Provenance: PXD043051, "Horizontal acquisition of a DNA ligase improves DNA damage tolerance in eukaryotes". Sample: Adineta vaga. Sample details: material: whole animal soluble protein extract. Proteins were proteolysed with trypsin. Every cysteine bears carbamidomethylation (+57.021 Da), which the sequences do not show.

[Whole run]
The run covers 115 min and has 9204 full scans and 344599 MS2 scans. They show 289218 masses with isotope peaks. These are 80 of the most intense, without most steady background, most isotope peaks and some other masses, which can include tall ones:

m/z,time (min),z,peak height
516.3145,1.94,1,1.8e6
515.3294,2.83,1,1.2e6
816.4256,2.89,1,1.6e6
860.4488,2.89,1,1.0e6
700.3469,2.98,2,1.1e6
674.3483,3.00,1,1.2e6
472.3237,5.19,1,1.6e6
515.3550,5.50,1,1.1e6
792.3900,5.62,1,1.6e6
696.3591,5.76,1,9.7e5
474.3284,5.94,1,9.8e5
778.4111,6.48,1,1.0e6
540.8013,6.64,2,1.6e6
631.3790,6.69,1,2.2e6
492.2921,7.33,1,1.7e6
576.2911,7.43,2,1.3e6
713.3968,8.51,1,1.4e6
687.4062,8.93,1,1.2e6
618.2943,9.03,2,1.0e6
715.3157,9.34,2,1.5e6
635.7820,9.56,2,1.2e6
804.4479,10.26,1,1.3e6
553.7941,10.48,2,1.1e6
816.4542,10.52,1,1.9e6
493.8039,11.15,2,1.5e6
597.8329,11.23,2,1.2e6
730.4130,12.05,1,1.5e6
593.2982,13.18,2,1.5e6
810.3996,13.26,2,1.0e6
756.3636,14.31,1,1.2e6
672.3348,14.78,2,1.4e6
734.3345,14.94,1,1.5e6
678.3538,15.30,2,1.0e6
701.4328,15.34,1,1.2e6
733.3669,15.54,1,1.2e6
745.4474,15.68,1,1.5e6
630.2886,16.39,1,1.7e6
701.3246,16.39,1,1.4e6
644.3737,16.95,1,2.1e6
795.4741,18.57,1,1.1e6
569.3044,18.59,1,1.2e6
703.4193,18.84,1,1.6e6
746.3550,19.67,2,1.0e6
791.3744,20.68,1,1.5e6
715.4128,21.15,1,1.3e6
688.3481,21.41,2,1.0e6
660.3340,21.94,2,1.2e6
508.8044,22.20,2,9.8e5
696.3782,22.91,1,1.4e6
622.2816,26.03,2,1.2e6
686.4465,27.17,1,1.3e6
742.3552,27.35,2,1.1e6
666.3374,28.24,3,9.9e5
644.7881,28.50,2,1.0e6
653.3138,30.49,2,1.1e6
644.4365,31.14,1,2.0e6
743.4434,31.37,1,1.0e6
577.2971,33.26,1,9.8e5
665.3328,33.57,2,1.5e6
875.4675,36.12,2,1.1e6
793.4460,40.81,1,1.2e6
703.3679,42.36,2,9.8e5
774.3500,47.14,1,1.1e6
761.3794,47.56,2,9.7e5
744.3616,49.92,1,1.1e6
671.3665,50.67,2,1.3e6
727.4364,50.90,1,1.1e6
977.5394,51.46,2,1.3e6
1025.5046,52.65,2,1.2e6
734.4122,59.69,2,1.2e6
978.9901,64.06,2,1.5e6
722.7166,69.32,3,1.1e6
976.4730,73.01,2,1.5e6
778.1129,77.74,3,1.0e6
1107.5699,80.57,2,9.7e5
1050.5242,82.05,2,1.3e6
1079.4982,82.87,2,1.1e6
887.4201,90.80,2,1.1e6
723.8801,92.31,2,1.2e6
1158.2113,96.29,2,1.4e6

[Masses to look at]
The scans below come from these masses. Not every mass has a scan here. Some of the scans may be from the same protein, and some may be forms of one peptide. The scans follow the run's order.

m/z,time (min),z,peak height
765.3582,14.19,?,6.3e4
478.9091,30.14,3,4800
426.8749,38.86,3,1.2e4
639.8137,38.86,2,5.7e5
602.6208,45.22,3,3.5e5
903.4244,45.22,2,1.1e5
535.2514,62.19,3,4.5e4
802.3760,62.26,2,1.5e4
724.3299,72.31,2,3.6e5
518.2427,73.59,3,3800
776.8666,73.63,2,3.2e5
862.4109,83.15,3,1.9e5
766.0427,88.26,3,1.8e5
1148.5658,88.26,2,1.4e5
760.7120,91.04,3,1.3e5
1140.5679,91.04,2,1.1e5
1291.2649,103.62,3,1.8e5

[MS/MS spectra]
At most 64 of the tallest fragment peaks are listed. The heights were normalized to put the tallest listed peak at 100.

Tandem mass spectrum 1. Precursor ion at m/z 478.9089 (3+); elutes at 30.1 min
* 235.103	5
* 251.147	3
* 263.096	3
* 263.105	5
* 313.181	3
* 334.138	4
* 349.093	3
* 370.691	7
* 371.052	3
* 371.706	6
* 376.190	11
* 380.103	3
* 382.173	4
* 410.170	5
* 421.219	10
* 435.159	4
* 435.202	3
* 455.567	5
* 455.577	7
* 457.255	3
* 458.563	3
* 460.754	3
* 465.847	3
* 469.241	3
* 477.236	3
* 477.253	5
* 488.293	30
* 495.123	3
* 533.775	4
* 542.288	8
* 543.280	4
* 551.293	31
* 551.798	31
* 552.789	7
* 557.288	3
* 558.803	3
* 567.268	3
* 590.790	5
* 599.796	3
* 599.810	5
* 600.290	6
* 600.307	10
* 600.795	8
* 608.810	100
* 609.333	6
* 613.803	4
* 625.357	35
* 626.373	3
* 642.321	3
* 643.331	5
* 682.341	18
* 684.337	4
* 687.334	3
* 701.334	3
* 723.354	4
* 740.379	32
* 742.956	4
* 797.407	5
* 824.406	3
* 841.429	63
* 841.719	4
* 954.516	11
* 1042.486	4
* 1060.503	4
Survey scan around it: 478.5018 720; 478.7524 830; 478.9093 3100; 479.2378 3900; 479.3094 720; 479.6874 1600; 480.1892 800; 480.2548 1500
Peptide matches:
- AFDFITDHGQKR	0.99
From: a variant or close relative of EF-hand domain-containing protein (BJG266_LOCUS14676, A0A815IEC4, Adineta steineri)
Peak annotations: int(FD) at 263.105; y5²⁺ at 313.181; b3 at 334.138; y6²⁺ at 370.691; int(DFI) at 376.190; int(FDF) at 410.170; y7²⁺ at 421.219; y8-NH3²⁺ at 469.241; int(DFIT) at 477.236; y4 at 488.293; y9-H2O²⁺ at 542.288; y9²⁺ at 551.293; y9²⁺ isotope at 551.798; y10-H2O²⁺ at 599.796; y10-NH3²⁺ at 600.290; y10-NH3²⁺ isotope at 600.795; y10²⁺ at 608.810; y5 at 625.357; y11²⁺ at 682.341; y6-NH3 at 723.354; y6 at 740.379; y7-NH3 at 824.406; y7 at 841.429; y8 at 954.516

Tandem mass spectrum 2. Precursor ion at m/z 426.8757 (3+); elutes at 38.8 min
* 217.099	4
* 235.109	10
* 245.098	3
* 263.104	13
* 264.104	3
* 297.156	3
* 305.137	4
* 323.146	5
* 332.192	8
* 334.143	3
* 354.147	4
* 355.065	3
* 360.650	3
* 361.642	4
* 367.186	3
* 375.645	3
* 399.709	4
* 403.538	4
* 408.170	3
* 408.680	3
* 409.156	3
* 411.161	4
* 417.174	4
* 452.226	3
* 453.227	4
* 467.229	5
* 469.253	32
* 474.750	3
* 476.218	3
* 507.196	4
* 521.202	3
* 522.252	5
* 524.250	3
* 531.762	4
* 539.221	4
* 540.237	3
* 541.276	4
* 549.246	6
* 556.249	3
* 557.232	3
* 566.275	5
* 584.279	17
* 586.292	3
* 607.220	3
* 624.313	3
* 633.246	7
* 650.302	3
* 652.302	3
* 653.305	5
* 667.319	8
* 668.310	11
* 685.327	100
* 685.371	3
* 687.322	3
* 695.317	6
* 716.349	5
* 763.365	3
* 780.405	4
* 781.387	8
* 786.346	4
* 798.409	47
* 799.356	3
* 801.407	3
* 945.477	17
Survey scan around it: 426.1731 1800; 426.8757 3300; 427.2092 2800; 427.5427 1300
Compared with scan 1, this peptide measures about 156.10 Da lighter. The peaks in common include scan 1's b3. Shifted by that mass: scan 1's y4 to 332.192 (y3 here), y5 to 469.253 (y4 here), y6 to 584.279 (y5 here), y7 to 685.327 (y6 here), y8 to 798.409 (y7 here).
Peptide matches:
- AFDFITDHGQK	0.99
From: a variant or close relative of EF-hand domain-containing protein (BJG266_LOCUS14676, A0A815IEC4, Adineta steineri)
Peak annotations: int(FD-CO) at 235.109; int(FD) at 263.104; int(HGQ) at 323.146; y3 at 332.192; b3 at 334.143; y7²⁺ at 399.709; int(TDHG) at 411.161; y4-NH3 at 452.226; y4 at 469.253; y5-H2O at 566.275; y5 at 584.279; y6-H2O at 667.319; y6 at 685.327; y7-H2O at 780.405; y7-NH3 at 781.387; y7 at 798.409; y8 at 945.477

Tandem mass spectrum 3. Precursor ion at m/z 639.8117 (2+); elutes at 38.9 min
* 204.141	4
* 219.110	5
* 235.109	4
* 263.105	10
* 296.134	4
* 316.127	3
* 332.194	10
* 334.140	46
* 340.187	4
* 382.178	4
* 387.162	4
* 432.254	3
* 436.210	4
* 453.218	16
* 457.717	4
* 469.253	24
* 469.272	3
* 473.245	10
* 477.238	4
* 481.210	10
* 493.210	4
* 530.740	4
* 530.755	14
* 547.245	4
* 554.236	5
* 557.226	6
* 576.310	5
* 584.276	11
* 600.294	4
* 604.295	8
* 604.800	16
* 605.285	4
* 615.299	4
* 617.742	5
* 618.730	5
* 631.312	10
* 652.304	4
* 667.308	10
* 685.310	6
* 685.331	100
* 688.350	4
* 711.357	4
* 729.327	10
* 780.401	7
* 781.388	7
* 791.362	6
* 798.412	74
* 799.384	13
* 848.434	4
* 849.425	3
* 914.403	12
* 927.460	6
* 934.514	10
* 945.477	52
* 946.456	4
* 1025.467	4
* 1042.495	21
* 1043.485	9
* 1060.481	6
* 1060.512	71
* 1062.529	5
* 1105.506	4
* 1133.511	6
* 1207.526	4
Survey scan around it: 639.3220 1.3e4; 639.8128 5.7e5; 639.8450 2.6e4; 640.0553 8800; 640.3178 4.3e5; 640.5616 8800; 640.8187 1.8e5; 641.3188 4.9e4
The same neutral mass as scan 2, at another charge and at about the same time. Recurring here: that scan's b3, y3, y4, y5, y6, y7 and y8.
Peptide matches:
- AFDFITDHGQK	0.99
From: a variant or close relative of EF-hand domain-containing protein (BJG266_LOCUS14676, A0A815IEC4, Adineta steineri)
Peak annotations: b2 at 219.110; int(FD-CO) at 235.109; int(FD) at 263.105; b3-H2O at 316.127; y3 at 332.194; b3 at 334.140; y4 at 469.253; y8²⁺ at 473.245; int(DFIT) at 477.238; b4 at 481.210; y9²⁺ at 530.755; y5 at 584.276; y10²⁺ at 604.295; y6-H2O at 667.308; y6 at 685.331; y7-H2O at 780.401; y7-NH3 at 781.388; y7 at 798.412; y8-H2O at 927.460; y8 at 945.477; y9-H2O at 1042.495; y9-NH3 at 1043.485; y9 at 1060.512

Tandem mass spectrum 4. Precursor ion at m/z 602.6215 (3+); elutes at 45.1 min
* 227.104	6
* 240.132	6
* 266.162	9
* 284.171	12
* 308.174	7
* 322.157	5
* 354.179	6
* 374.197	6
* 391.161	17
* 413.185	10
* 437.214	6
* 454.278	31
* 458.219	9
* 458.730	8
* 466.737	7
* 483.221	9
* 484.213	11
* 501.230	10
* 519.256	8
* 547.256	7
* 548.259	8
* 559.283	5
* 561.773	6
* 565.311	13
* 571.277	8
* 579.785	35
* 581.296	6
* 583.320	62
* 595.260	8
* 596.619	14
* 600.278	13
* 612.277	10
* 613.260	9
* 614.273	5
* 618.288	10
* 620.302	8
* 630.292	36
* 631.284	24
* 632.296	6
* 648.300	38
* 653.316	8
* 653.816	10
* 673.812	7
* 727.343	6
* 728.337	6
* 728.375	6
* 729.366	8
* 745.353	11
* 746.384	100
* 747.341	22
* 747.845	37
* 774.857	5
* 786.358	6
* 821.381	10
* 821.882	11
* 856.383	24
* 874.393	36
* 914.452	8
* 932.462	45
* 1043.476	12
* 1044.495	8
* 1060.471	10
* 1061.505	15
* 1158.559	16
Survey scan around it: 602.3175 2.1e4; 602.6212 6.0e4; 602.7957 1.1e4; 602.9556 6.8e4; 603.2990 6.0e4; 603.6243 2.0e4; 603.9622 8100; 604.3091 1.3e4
Peptide matches:
- EKNEFPEWYEGLHK	0.99
From: a variant or close relative of EF-hand domain-containing protein (BJG266_LOCUS14676, A0A815IEC4, Adineta steineri)
Peak annotations: int(PE) at 227.104; b2-H2O at 240.132; y2-H2O at 266.162; y2 at 284.171; int(GLH) at 308.174; b3-H2O at 354.179; int(NEF) at 391.161; int(PEW) at 413.185; int(EGLH) at 437.214; y4 at 454.278; y7-NH3²⁺ at 458.219; y7²⁺ at 466.737; b4-H2O at 483.221; b4 at 501.230; int(KNEF) at 519.256; y5-H2O at 565.311; y9²⁺ at 579.785; y5 at 583.320; precursor-H2O³⁺ at 596.619; b9²⁺ at 612.277; a5 at 620.302; b5-H2O at 630.292; b5 at 648.300; y10²⁺ at 653.316; y10²⁺ isotope at 653.816; b6-H2O at 727.343; y6-H2O at 728.375; b6 at 745.353; y6 at 746.384; y12²⁺ at 774.857; b7-H2O at 856.383; b7 at 874.393; y7-H2O at 914.452; y7 at 932.462; b8 at 1060.471; y8 at 1061.505; y9 at 1158.559

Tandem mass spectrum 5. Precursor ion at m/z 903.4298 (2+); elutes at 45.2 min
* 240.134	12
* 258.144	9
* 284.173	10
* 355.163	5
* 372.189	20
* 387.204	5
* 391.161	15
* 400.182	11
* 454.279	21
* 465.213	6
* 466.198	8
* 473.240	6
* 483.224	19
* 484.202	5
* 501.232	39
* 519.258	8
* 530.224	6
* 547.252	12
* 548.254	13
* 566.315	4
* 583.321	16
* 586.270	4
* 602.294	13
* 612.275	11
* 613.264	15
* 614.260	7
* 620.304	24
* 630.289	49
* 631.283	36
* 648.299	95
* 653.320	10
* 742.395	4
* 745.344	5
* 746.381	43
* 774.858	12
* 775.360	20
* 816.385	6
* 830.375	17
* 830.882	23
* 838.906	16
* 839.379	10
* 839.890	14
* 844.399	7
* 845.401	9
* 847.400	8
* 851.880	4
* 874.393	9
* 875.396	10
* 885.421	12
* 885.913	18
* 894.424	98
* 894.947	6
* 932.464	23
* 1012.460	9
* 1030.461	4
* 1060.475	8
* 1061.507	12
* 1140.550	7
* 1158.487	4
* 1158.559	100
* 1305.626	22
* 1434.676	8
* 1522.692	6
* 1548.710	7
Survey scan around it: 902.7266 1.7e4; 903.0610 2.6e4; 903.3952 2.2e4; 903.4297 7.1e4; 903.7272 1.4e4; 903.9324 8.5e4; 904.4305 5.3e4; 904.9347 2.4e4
The same neutral mass as scan 4, in a different charge state and at about the same time. The peaks in common include scan 4's y4, y5, y6, y7, y8, y9, y10²⁺ and y12²⁺.
Peptide matches:
- EKNEFPEWYEGLHK	0.99
From: a variant or close relative of EF-hand domain-containing protein (BJG266_LOCUS14676, A0A815IEC4, Adineta steineri)
Peak annotations: b2-H2O at 240.134; b2 at 258.144; y2 at 284.173; b3-NH3 at 355.163; b3 at 372.189; int(NEF) at 391.161; y4 at 454.279; b4-H2O at 483.224; b4-NH3 at 484.202; b4 at 501.232; int(KNEF) at 519.258; y5 at 583.321; b9²⁺ at 612.275; a5 at 620.304; b5-H2O at 630.289; b5 at 648.299; y10²⁺ at 653.320; b6 at 745.344; y6 at 746.381; y12²⁺ at 774.858; y12²⁺ isotope at 775.360; b13²⁺ at 830.375; b13²⁺ isotope at 830.882; y13²⁺ at 838.906; b7 at 874.393; precursor-H2O²⁺ at 894.424; y7 at 932.464; b8 at 1060.475; y8 at 1061.507; y9-H2O at 1140.550; y9 at 1158.559; y10 at 1305.626; y11 at 1434.676; b12 at 1522.692; y12 at 1548.710

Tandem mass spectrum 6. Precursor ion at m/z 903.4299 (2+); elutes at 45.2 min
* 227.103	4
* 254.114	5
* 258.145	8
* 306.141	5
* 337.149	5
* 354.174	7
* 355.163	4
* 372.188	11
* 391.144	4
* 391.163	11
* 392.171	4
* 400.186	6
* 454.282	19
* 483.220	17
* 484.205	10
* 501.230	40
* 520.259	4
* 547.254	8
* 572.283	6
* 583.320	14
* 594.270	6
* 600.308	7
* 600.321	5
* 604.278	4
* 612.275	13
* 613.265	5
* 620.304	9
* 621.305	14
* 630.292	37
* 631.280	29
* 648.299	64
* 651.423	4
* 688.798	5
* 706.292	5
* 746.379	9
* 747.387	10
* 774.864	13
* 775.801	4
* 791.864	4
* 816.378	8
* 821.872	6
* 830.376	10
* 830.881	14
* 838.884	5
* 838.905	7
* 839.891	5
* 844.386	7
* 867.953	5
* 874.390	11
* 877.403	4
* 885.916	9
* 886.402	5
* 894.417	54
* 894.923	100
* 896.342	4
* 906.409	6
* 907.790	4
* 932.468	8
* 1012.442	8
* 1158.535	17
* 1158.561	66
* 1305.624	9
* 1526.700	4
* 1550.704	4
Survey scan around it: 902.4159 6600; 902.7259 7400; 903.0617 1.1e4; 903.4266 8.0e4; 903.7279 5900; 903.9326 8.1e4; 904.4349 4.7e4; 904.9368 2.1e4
Same precursor as scan 5 and at about the same time. Shared peaks include scan 5's y4, y5, y6, y7, y9, y10, y12²⁺ and y13²⁺.
Peptide matches:
- EKNEFPEWYEGLHK	0.99
From: a variant or close relative of EF-hand domain-containing protein (BJG266_LOCUS14676, A0A815IEC4, Adineta steineri)
Peak annotations: int(PE) at 227.103; b2 at 258.145; b3-H2O at 354.174; b3-NH3 at 355.163; b3 at 372.188; int(NEF) at 391.163; y4 at 454.282; b4-H2O at 483.220; b4-NH3 at 484.205; b4 at 501.230; y5 at 583.320; b9²⁺ at 612.275; a5 at 620.304; b5-H2O at 630.292; b5-NH3 at 631.280; b5 at 648.299; y6 at 746.379; y12²⁺ at 774.864; b13-NH3²⁺ at 821.872; b13²⁺ at 830.376; b13²⁺ isotope at 830.881; y13²⁺ at 838.905; b7 at 874.390; precursor-H2O²⁺ at 894.417; precursor-NH3²⁺ at 894.923; y7 at 932.468; y9 at 1158.561; y10 at 1305.624

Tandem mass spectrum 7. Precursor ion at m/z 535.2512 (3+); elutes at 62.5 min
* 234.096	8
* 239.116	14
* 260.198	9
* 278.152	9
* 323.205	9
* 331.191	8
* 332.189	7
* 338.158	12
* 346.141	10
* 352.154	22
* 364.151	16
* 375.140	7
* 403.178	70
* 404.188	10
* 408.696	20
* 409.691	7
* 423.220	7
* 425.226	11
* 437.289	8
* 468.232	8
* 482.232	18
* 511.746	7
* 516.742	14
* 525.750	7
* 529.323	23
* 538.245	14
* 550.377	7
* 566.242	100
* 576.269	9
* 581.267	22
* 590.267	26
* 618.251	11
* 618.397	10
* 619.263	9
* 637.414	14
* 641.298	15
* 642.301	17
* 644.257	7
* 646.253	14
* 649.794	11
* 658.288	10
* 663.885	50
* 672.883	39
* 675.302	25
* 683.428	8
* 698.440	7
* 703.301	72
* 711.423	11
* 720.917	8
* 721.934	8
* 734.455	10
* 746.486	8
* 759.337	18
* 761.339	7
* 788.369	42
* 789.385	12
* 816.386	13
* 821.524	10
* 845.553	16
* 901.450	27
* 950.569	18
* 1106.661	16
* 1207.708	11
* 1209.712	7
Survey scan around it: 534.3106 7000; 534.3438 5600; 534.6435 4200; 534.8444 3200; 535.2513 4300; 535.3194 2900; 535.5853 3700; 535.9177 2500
Peptide matches:
- RMDYHLFSEFMK	0.99
From: a variant or close relative of EF-hand domain-containing protein (BJG266_LOCUS14676, A0A815IEC4, Adineta steineri)
Peak annotations: y2 at 278.152; int(FSE-H2O) at 346.141; b5²⁺ at 352.154; int(FSE) at 364.151; b3 at 403.178; b6²⁺ at 408.696; y3 at 425.226; b7²⁺ at 482.232; b8-H2O²⁺ at 516.742; b8²⁺ at 525.750; a4 at 538.245; b4 at 566.242; b9-H2O²⁺ at 581.267; b9²⁺ at 590.267; y5 at 641.298; y10-H2O²⁺ at 649.794; a5 at 675.302; b5 at 703.301; y6 at 788.369; b6 at 816.386; y7 at 901.450

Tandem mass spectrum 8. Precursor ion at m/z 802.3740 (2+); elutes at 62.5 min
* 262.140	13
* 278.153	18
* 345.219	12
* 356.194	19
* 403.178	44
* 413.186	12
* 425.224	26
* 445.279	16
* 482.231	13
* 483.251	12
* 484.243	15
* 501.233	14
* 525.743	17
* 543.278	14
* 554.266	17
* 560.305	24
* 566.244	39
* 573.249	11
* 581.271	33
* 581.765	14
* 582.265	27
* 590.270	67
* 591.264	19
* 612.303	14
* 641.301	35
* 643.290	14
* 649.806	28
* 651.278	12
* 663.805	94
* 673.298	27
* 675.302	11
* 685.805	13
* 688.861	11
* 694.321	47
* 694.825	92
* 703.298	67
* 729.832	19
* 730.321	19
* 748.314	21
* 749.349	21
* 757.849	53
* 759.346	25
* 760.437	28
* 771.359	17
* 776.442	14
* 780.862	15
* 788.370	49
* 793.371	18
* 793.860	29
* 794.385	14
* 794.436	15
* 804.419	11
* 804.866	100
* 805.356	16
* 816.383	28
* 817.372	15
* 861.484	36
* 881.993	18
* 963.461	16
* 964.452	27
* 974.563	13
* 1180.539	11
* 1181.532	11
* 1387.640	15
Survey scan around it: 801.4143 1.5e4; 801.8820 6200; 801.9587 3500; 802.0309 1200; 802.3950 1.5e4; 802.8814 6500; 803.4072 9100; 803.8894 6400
Same neutral mass as scan 7, in a different charge state and at about the same time. Shared peaks include that scan's b6, b7²⁺, b8²⁺, b9²⁺, y2, y3, y5 and y6.
Peptide matches:
- RMDYHLFSEFMK	0.99
From: a variant or close relative of EF-hand domain-containing protein (BJG266_LOCUS14676, A0A815IEC4, Adineta steineri)
Peak annotations: y2 at 278.153; b3 at 403.178; y3 at 425.224; b7²⁺ at 482.231; b8²⁺ at 525.743; y4 at 554.266; b4 at 566.244; b9-H2O²⁺ at 581.271; b9-NH3²⁺ at 581.765; b9²⁺ at 590.270; y5 at 641.301; y10-H2O²⁺ at 649.806; b10²⁺ at 663.805; b5 at 703.298; y6 at 788.370; precursor-H2O²⁺ at 793.371; precursor-NH3²⁺ at 793.860; b6 at 816.383; b7 at 963.461

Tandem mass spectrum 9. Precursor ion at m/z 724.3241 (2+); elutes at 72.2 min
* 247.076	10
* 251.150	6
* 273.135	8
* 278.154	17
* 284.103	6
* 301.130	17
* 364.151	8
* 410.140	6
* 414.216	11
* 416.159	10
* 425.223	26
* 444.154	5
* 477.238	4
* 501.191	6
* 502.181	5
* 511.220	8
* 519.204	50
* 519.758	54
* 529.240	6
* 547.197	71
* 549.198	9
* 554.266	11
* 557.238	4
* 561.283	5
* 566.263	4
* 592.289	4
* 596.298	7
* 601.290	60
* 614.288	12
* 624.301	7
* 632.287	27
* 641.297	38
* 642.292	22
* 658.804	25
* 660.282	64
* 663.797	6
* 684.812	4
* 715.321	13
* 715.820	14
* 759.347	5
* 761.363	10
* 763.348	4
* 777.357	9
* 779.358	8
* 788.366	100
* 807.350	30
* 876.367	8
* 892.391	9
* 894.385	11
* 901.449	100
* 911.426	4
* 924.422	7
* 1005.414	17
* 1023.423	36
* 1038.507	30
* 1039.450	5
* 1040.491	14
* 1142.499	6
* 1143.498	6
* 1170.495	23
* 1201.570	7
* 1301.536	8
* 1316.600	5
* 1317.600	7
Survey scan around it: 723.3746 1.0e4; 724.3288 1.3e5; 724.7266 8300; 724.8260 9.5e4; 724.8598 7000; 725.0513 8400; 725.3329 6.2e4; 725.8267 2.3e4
Against scan 7, this peptide measures about 156.10 Da lighter. The peaks in common include scan 7's y2, y3, y5, y6 and y7. Moved by the same mass: scan 7's b3 to 247.076 (b2 here), b4 to 410.140 (b3 here), b5 to 547.197 (b4 here), b6 to 660.282 (b5 here).
Peptide matches:
- MDYHLFSEFMK	0.99
From: a variant or close relative of EF-hand domain-containing protein (BJG266_LOCUS14676, A0A815IEC4, Adineta steineri)
Peak annotations: b2 at 247.076; int(HL) at 251.150; int(YH-CO) at 273.135; y2 at 278.154; int(YH) at 301.130; int(FSE) at 364.151; b3 at 410.140; int(YHL) at 414.216; int(DYH) at 416.159; y3 at 425.223; int(LFSE) at 477.238; int(FSEF) at 511.220; a4 at 519.204; y8²⁺ at 519.758; int(DYHL) at 529.240; b4 at 547.197; y4 at 554.266; int(YHLF) at 561.283; y9-H2O²⁺ at 592.289; y9²⁺ at 601.290; a5 at 632.287; y5 at 641.297; y10²⁺ at 658.804; b5 at 660.282; precursor-H2O²⁺ at 715.321; precursor-H2O²⁺ isotope at 715.820; a6 at 779.358; y6 at 788.366; b6 at 807.350; b7-H2O at 876.367; b7 at 894.385; y7 at 901.449; b8-H2O at 1005.414; b8 at 1023.423; y8 at 1038.507; a9 at 1142.499; a9 isotope at 1143.498; b9 at 1170.495; y9 at 1201.570; b10 at 1301.536; y10 at 1316.600; y10 isotope at 1317.600

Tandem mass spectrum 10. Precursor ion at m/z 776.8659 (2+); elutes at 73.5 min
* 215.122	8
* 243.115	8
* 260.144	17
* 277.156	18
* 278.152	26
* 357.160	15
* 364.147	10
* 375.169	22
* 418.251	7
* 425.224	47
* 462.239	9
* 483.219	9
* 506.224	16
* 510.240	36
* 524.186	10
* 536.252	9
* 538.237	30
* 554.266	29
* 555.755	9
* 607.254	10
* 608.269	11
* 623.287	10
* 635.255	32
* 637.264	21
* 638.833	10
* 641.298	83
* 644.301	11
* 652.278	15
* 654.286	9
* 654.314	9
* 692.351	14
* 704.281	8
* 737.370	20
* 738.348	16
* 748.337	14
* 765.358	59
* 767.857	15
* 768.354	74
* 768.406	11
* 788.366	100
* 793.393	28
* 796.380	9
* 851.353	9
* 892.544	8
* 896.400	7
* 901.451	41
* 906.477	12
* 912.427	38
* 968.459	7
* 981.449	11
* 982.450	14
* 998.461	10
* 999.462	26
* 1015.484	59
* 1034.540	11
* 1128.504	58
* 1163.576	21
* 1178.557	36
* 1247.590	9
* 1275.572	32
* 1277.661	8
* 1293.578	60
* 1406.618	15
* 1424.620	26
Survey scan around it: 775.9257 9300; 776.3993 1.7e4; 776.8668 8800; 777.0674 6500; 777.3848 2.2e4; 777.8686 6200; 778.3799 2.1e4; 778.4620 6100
Peptide matches:
- KMDYNLFSEFMK	0.99
From: a variant or close relative of EF-hand domain-containing protein (BJG266_LOCUS14676, A0A815IEC4, Adineta steineri)
Peak annotations: b2-NH3 at 243.115; b2 at 260.144; y2 at 278.152; b3-H2O at 357.160; b3 at 375.169; y3 at 425.224; int(NLFS) at 462.239; int(DYNL) at 506.224; a4 at 510.240; y4-H2O at 536.252; b4 at 538.237; y4 at 554.266; b9-H2O²⁺ at 555.755; y5-H2O at 623.287; b5-NH3 at 635.255; y5 at 641.298; b5 at 652.278; a6 at 737.370; b6-NH3 at 748.337; b6 at 765.358; precursor-H2O²⁺ at 767.857; precursor-NH3²⁺ at 768.354; y6 at 788.366; y7 at 901.451; b7 at 912.427; b8-H2O at 981.449; b8-H2O isotope at 982.450; y8-NH3 at 998.461; b8 at 999.462; y8 at 1015.484; b9 at 1128.504; y9 at 1178.557; b10 at 1275.572; y10 at 1293.578; b11 at 1406.618; y11 at 1424.620

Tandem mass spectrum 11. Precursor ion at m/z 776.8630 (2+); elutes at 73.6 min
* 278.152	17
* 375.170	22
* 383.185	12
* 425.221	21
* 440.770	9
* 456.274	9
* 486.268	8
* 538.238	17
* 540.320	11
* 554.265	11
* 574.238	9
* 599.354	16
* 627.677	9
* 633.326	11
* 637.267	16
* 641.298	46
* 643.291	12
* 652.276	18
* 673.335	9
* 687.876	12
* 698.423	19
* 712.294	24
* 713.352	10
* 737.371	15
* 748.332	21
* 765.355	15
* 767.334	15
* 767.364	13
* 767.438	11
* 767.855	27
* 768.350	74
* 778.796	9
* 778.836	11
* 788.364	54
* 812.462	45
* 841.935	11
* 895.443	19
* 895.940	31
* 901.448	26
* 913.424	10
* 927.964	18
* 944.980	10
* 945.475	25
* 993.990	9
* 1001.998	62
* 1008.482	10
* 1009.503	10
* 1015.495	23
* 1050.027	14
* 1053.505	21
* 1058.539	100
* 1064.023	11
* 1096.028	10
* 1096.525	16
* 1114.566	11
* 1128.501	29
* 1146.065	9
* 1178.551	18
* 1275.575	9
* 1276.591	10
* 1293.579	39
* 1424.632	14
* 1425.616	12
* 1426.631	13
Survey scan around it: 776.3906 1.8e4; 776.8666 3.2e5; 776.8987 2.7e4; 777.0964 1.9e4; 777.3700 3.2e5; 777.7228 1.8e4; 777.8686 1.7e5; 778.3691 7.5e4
The same precursor as scan 10 and at about the same time. Recurring here: that scan's y4, y5, y6, y7, y8, y9, y10 and y11.
Peptide matches:
- KMDYNLFSEFMK	0.99
From: a variant or close relative of EF-hand domain-containing protein (BJG266_LOCUS14676, A0A815IEC4, Adineta steineri)
Peak annotations: y2 at 278.152; b3 at 375.170; b6²⁺ at 383.185; y3 at 425.221; b4 at 538.238; y4 at 554.265; y5 at 641.298; b5 at 652.276; a6 at 737.371; b6-NH3 at 748.332; b6 at 765.355; precursor-H2O²⁺ at 767.855; precursor-NH3²⁺ at 768.350; y6 at 788.364; y7 at 901.448; y8 at 1015.495; b9 at 1128.501; y9 at 1178.551; b10 at 1275.575; y10 at 1293.579; y11 at 1424.632

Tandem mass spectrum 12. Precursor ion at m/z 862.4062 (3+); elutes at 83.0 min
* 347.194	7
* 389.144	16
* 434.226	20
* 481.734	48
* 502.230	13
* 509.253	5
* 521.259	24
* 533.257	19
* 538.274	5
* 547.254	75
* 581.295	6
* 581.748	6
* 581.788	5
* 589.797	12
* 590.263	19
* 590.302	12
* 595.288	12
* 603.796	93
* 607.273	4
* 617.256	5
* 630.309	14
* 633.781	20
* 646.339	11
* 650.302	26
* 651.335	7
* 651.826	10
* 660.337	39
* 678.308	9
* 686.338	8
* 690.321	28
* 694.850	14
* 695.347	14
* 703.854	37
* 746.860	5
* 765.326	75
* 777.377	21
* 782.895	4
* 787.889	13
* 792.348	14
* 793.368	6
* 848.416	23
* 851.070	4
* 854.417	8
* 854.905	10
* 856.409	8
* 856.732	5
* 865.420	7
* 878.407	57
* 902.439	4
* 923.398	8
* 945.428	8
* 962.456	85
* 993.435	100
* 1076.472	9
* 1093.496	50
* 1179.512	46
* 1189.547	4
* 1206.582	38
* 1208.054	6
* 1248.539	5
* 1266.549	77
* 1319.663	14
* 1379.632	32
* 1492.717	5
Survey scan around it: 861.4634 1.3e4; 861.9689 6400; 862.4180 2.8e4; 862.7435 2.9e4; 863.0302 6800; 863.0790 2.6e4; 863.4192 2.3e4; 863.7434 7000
Peptide matches:
- AVSKDEFANMLISWDIDESSAEK	0.99
From: a variant or close relative of EF-hand domain-containing protein (BJG266_LOCUS14676, A0A815IEC4, Adineta steineri)
Peak annotations: y3 at 347.194; int(SWD) at 389.144; y4 at 434.226; b9²⁺ at 481.734; int(ISWD) at 502.230; y5 at 521.259; b10²⁺ at 547.254; y10-NH3²⁺ at 581.748; y10²⁺ at 590.263; b11-NH3²⁺ at 595.288; b11²⁺ at 603.796; b6 at 630.309; y11²⁺ at 633.781; y6 at 650.302; b12-H2O²⁺ at 651.335; b12-NH3²⁺ at 651.826; b12²⁺ at 660.337; y12²⁺ at 690.321; b13-H2O²⁺ at 694.850; b13-NH3²⁺ at 695.347; b13²⁺ at 703.854; y13²⁺ at 746.860; y7 at 765.326; b7 at 777.377; b14-H2O²⁺ at 787.889; b8 at 848.416; b15²⁺ at 854.417; precursor-H2O³⁺ at 856.409; precursor-NH3³⁺ at 856.732; y8 at 878.407; b16-NH3²⁺ at 902.439; b9-NH3 at 945.428; b9 at 962.456; y9 at 993.435; b10-NH3 at 1076.472; b10 at 1093.496; y10 at 1179.512; b11-NH3 at 1189.547; b11 at 1206.582; y21²⁺ at 1208.054; y11-H2O at 1248.539; y11 at 1266.549; b12 at 1319.663; y12 at 1379.632; y13 at 1492.717

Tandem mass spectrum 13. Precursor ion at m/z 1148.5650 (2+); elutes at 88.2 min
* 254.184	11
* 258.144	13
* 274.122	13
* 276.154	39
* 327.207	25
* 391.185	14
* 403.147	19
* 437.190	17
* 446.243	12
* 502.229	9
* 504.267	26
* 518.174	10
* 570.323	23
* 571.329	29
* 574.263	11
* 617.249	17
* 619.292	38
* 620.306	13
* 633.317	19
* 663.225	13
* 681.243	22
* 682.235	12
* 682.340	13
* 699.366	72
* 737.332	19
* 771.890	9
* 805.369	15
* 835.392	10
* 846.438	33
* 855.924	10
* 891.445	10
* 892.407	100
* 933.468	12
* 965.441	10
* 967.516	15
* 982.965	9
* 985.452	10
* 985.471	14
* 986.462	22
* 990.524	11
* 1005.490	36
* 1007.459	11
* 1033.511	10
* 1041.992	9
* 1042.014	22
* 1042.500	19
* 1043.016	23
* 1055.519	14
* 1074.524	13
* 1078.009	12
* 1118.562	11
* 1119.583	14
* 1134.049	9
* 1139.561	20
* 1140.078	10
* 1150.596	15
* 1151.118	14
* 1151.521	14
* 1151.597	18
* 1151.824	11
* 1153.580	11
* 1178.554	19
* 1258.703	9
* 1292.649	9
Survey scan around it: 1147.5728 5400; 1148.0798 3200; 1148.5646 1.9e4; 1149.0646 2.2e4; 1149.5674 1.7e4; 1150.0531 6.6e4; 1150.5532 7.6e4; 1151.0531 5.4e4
Peptide matches:
- NVLKDEFANM[+15.9949]LISWDIDEK	0.99
From: a variant or close relative of EF-hand domain-containing protein (BJG266_LOCUS14676, A0A815IEC4, Adineta steineri)
Peak annotations: y2-H2O at 258.144; y2 at 276.154; b3 at 327.207; y3 at 391.185; int(ISWD) at 502.229; y4 at 504.267; b5 at 570.323; y5 at 619.292; y10²⁺ at 633.317; b6-NH3 at 682.340; b6 at 699.366; y6 at 805.369; b7 at 846.438; y7 at 892.407; y16²⁺ at 985.471; y8 at 1005.490; y17-NH3²⁺ at 1033.511; y17²⁺ at 1042.014; y9 at 1118.562; precursor-H2O²⁺ at 1139.561; b10 at 1178.554

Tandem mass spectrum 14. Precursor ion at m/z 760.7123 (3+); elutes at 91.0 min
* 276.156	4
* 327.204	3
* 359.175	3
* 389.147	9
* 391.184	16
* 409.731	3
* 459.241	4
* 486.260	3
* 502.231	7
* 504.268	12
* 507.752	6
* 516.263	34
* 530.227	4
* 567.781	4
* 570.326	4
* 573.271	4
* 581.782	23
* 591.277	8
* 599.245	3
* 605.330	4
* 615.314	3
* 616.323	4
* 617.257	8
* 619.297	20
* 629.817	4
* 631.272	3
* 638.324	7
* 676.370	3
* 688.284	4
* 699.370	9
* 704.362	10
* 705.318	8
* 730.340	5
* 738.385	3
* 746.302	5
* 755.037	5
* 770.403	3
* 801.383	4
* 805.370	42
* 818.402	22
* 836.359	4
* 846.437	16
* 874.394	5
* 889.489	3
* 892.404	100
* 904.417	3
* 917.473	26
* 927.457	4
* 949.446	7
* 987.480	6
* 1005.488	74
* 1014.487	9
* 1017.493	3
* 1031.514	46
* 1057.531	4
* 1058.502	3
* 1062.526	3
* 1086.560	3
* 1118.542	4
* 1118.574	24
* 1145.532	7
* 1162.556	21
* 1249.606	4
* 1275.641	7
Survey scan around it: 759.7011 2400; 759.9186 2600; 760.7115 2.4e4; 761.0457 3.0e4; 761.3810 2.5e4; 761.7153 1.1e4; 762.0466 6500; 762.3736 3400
Relative to scan 13, this peptide measures about 16.00 Da lighter. The peaks in common include scan 13's y2, y3, y4, y5, y6, y7, y8 and y9. Shifted by that mass: scan 13's b10 to 1162.556.
Peptide matches:
- NVLKDEFANMLISWDIDEK	0.99
From: a variant or close relative of EF-hand domain-containing protein (BJG266_LOCUS14676, A0A815IEC4, Adineta steineri)
Peak annotations: y2 at 276.156; b3 at 327.204; int(NML) at 359.175; int(SWD) at 389.147; y3 at 391.184; b8²⁺ at 459.241; y4-H2O at 486.260; int(ISWD) at 502.231; y4 at 504.268; b9-NH3²⁺ at 507.752; b9²⁺ at 516.263; int(WDID) at 530.227; b5 at 570.326; b10-NH3²⁺ at 573.271; b10²⁺ at 581.782; y5 at 619.297; b11-NH3²⁺ at 629.817; b11²⁺ at 638.324; b6 at 699.370; b13²⁺ at 738.385; precursor-NH3³⁺ at 755.037; y6 at 805.370; b7 at 846.437; y7-H2O at 874.394; y7 at 892.404; y15-H2O²⁺ at 904.417; b8 at 917.473; y8-H2O at 987.480; y8 at 1005.488; b9-NH3 at 1014.487; b9 at 1031.514; b18-H2O²⁺ at 1058.502; y9 at 1118.574; b10-NH3 at 1145.532; b10 at 1162.556; y10 at 1249.606; b11 at 1275.641

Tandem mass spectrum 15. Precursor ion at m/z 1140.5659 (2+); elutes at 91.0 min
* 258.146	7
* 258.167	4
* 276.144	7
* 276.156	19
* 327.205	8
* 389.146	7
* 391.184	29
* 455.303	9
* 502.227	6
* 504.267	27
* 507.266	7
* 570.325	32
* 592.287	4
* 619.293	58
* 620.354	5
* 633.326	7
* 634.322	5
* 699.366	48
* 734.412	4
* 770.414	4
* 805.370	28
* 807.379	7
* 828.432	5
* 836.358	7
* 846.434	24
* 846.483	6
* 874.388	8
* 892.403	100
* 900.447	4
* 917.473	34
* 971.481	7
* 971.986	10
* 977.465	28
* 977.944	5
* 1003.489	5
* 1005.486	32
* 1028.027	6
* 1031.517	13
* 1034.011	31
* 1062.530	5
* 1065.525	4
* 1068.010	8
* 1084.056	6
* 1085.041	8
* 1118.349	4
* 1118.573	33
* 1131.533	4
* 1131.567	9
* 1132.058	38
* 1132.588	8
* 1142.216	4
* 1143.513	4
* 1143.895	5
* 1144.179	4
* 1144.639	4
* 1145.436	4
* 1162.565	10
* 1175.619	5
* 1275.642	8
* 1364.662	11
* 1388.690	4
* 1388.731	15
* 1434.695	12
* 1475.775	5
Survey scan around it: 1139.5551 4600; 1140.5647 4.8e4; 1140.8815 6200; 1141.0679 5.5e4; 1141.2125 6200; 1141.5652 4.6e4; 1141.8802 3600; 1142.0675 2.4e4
Same neutral mass as scan 14, at another charge and at about the same time. The peaks in common include scan 14's y2, y3, y4, y5, y6, y7, y8 and y9.
Peptide matches:
- NVLKDEFANMLISWDIDEK	0.99
From: a variant or close relative of EF-hand domain-containing protein (BJG266_LOCUS14676, A0A815IEC4, Adineta steineri)
Peak annotations: y2-H2O at 258.146; y2 at 276.156; b3 at 327.205; int(SWD) at 389.146; y3 at 391.184; b4 at 455.303; int(ISWD) at 502.227; y4 at 504.267; b5 at 570.325; y5 at 619.293; b6 at 699.366; y6 at 805.370; b7-H2O at 828.432; b7 at 846.434; y7-H2O at 874.388; y7 at 892.403; b8-NH3 at 900.447; b8 at 917.473; y16²⁺ at 977.465; y8 at 1005.486; b9 at 1031.517; y17²⁺ at 1034.011; y9 at 1118.573; precursor-H2O²⁺ at 1131.567; precursor-NH3²⁺ at 1132.058; b10 at 1162.565; b11 at 1275.642; b12 at 1388.731; y12 at 1434.695; b13 at 1475.775

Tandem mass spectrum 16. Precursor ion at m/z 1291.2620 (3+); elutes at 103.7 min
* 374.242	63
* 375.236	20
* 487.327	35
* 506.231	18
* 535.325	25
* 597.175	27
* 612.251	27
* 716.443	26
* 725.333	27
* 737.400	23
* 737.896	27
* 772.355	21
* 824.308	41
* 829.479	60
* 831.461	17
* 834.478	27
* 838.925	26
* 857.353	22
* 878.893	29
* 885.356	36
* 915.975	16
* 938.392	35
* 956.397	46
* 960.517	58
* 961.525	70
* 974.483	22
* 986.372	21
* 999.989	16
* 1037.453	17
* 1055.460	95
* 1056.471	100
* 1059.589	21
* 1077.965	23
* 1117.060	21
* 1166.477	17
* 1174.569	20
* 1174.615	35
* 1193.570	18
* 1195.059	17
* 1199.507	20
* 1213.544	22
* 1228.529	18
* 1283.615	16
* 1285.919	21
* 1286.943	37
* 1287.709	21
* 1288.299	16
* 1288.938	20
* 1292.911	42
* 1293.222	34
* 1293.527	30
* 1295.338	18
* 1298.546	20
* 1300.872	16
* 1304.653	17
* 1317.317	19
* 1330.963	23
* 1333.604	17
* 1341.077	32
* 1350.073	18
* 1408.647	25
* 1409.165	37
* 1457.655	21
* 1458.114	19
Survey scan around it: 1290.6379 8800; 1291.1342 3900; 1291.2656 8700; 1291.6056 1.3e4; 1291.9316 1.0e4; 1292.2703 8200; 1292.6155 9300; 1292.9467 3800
Peptide matches:
- YFWDLCAVGDANNDGNIDLDEWLDVMNDIIGGLK with an M+1 precursor	0.55
- YFWDLCAVGDANNDGN[+0.9840]IDLDEWLDVMNDIIGGLK	0.15
- YFWDLCAVGDANN[+0.9840]DGNIDLDEWLDVMNDIIGGLK	0.10
- YFWDLCAVGDAN[+0.9840]NDGNIDLDEWLDVMNDIIGGLK	0.10
From: a variant or close relative of EF-hand domain-containing protein (BJG266_LOCUS14676, A0A815IEC4, Adineta steineri)
Peak annotations for the leading candidate: y4 at 374.242; y5 at 487.327; b4 at 612.251; b5 at 725.333; y13²⁺ at 737.400; y13²⁺ isotope at 737.896; y8 at 829.479; b6 at 885.356; y16²⁺ at 915.975; b7-H2O at 938.392; b7 at 956.397; y9 at 960.517; y9 isotope at 961.525; b8-H2O at 1037.453; b8 at 1055.460; b8 isotope at 1056.471; y10 at 1059.589; y11 at 1174.615; y12 at 1287.709; b11 at 1298.546; y26²⁺ at 1408.647

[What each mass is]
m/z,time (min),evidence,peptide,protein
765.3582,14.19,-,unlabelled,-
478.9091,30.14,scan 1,AFDFITDHGQKR,a variant or close relative of EF-hand domain-containing protein (A0A815IEC4)
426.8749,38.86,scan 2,AFDFITDHGQK,a variant or close relative of EF-hand domain-containing protein (A0A815IEC4)
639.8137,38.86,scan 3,AFDFITDHGQK,a variant or close relative of EF-hand domain-containing protein (A0A815IEC4)
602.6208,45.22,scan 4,EKNEFPEWYEGLHK,a variant or close relative of EF-hand domain-containing protein (A0A815IEC4)
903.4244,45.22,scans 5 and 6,EKNEFPEWYEGLHK,a variant or close relative of EF-hand domain-containing protein (A0A815IEC4)
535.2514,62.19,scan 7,RMDYHLFSEFMK,a variant or close relative of EF-hand domain-containing protein (A0A815IEC4)
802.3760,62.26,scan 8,RMDYHLFSEFMK,a variant or close relative of EF-hand domain-containing protein (A0A815IEC4)
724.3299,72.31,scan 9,MDYHLFSEFMK,a variant or close relative of EF-hand domain-containing protein (A0A815IEC4)
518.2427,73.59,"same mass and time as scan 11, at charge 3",KMDYNLFSEFMK,a variant or close relative of EF-hand domain-containing protein (A0A815IEC4)
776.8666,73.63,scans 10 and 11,KMDYNLFSEFMK,a variant or close relative of EF-hand domain-containing protein (A0A815IEC4)
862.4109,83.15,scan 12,AVSKDEFANMLISWDIDESSAEK,a variant or close relative of EF-hand domain-containing protein (A0A815IEC4)
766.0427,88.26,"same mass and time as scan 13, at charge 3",NVLKDEFANM[+15.9949]LISWDIDEK,a variant or close relative of EF-hand domain-containing protein (A0A815IEC4)
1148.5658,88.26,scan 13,NVLKDEFANM[+15.9949]LISWDIDEK,a variant or close relative of EF-hand domain-containing protein (A0A815IEC4)
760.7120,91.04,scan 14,NVLKDEFANMLISWDIDEK,a variant or close relative of EF-hand domain-containing protein (A0A815IEC4)
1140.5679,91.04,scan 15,NVLKDEFANMLISWDIDEK,a variant or close relative of EF-hand domain-containing protein (A0A815IEC4)
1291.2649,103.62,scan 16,YFWDLCAVGDANNDGNIDLDEWLDVMNDIIGGLK with an M+1 precursor (modification uncertain),a variant or close relative of EF-hand domain-containing protein (A0A815IEC4)

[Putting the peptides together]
- Scans 1, 2, 3, 4, 5, 6, 7, 8, 9, 10, 11, 12, 13, 14, 15 and 16: 9 peptides of EF-hand domain-containing protein (BJG266_LOCUS14676, A0A815IEC4, Adineta steineri) or of its close relatives.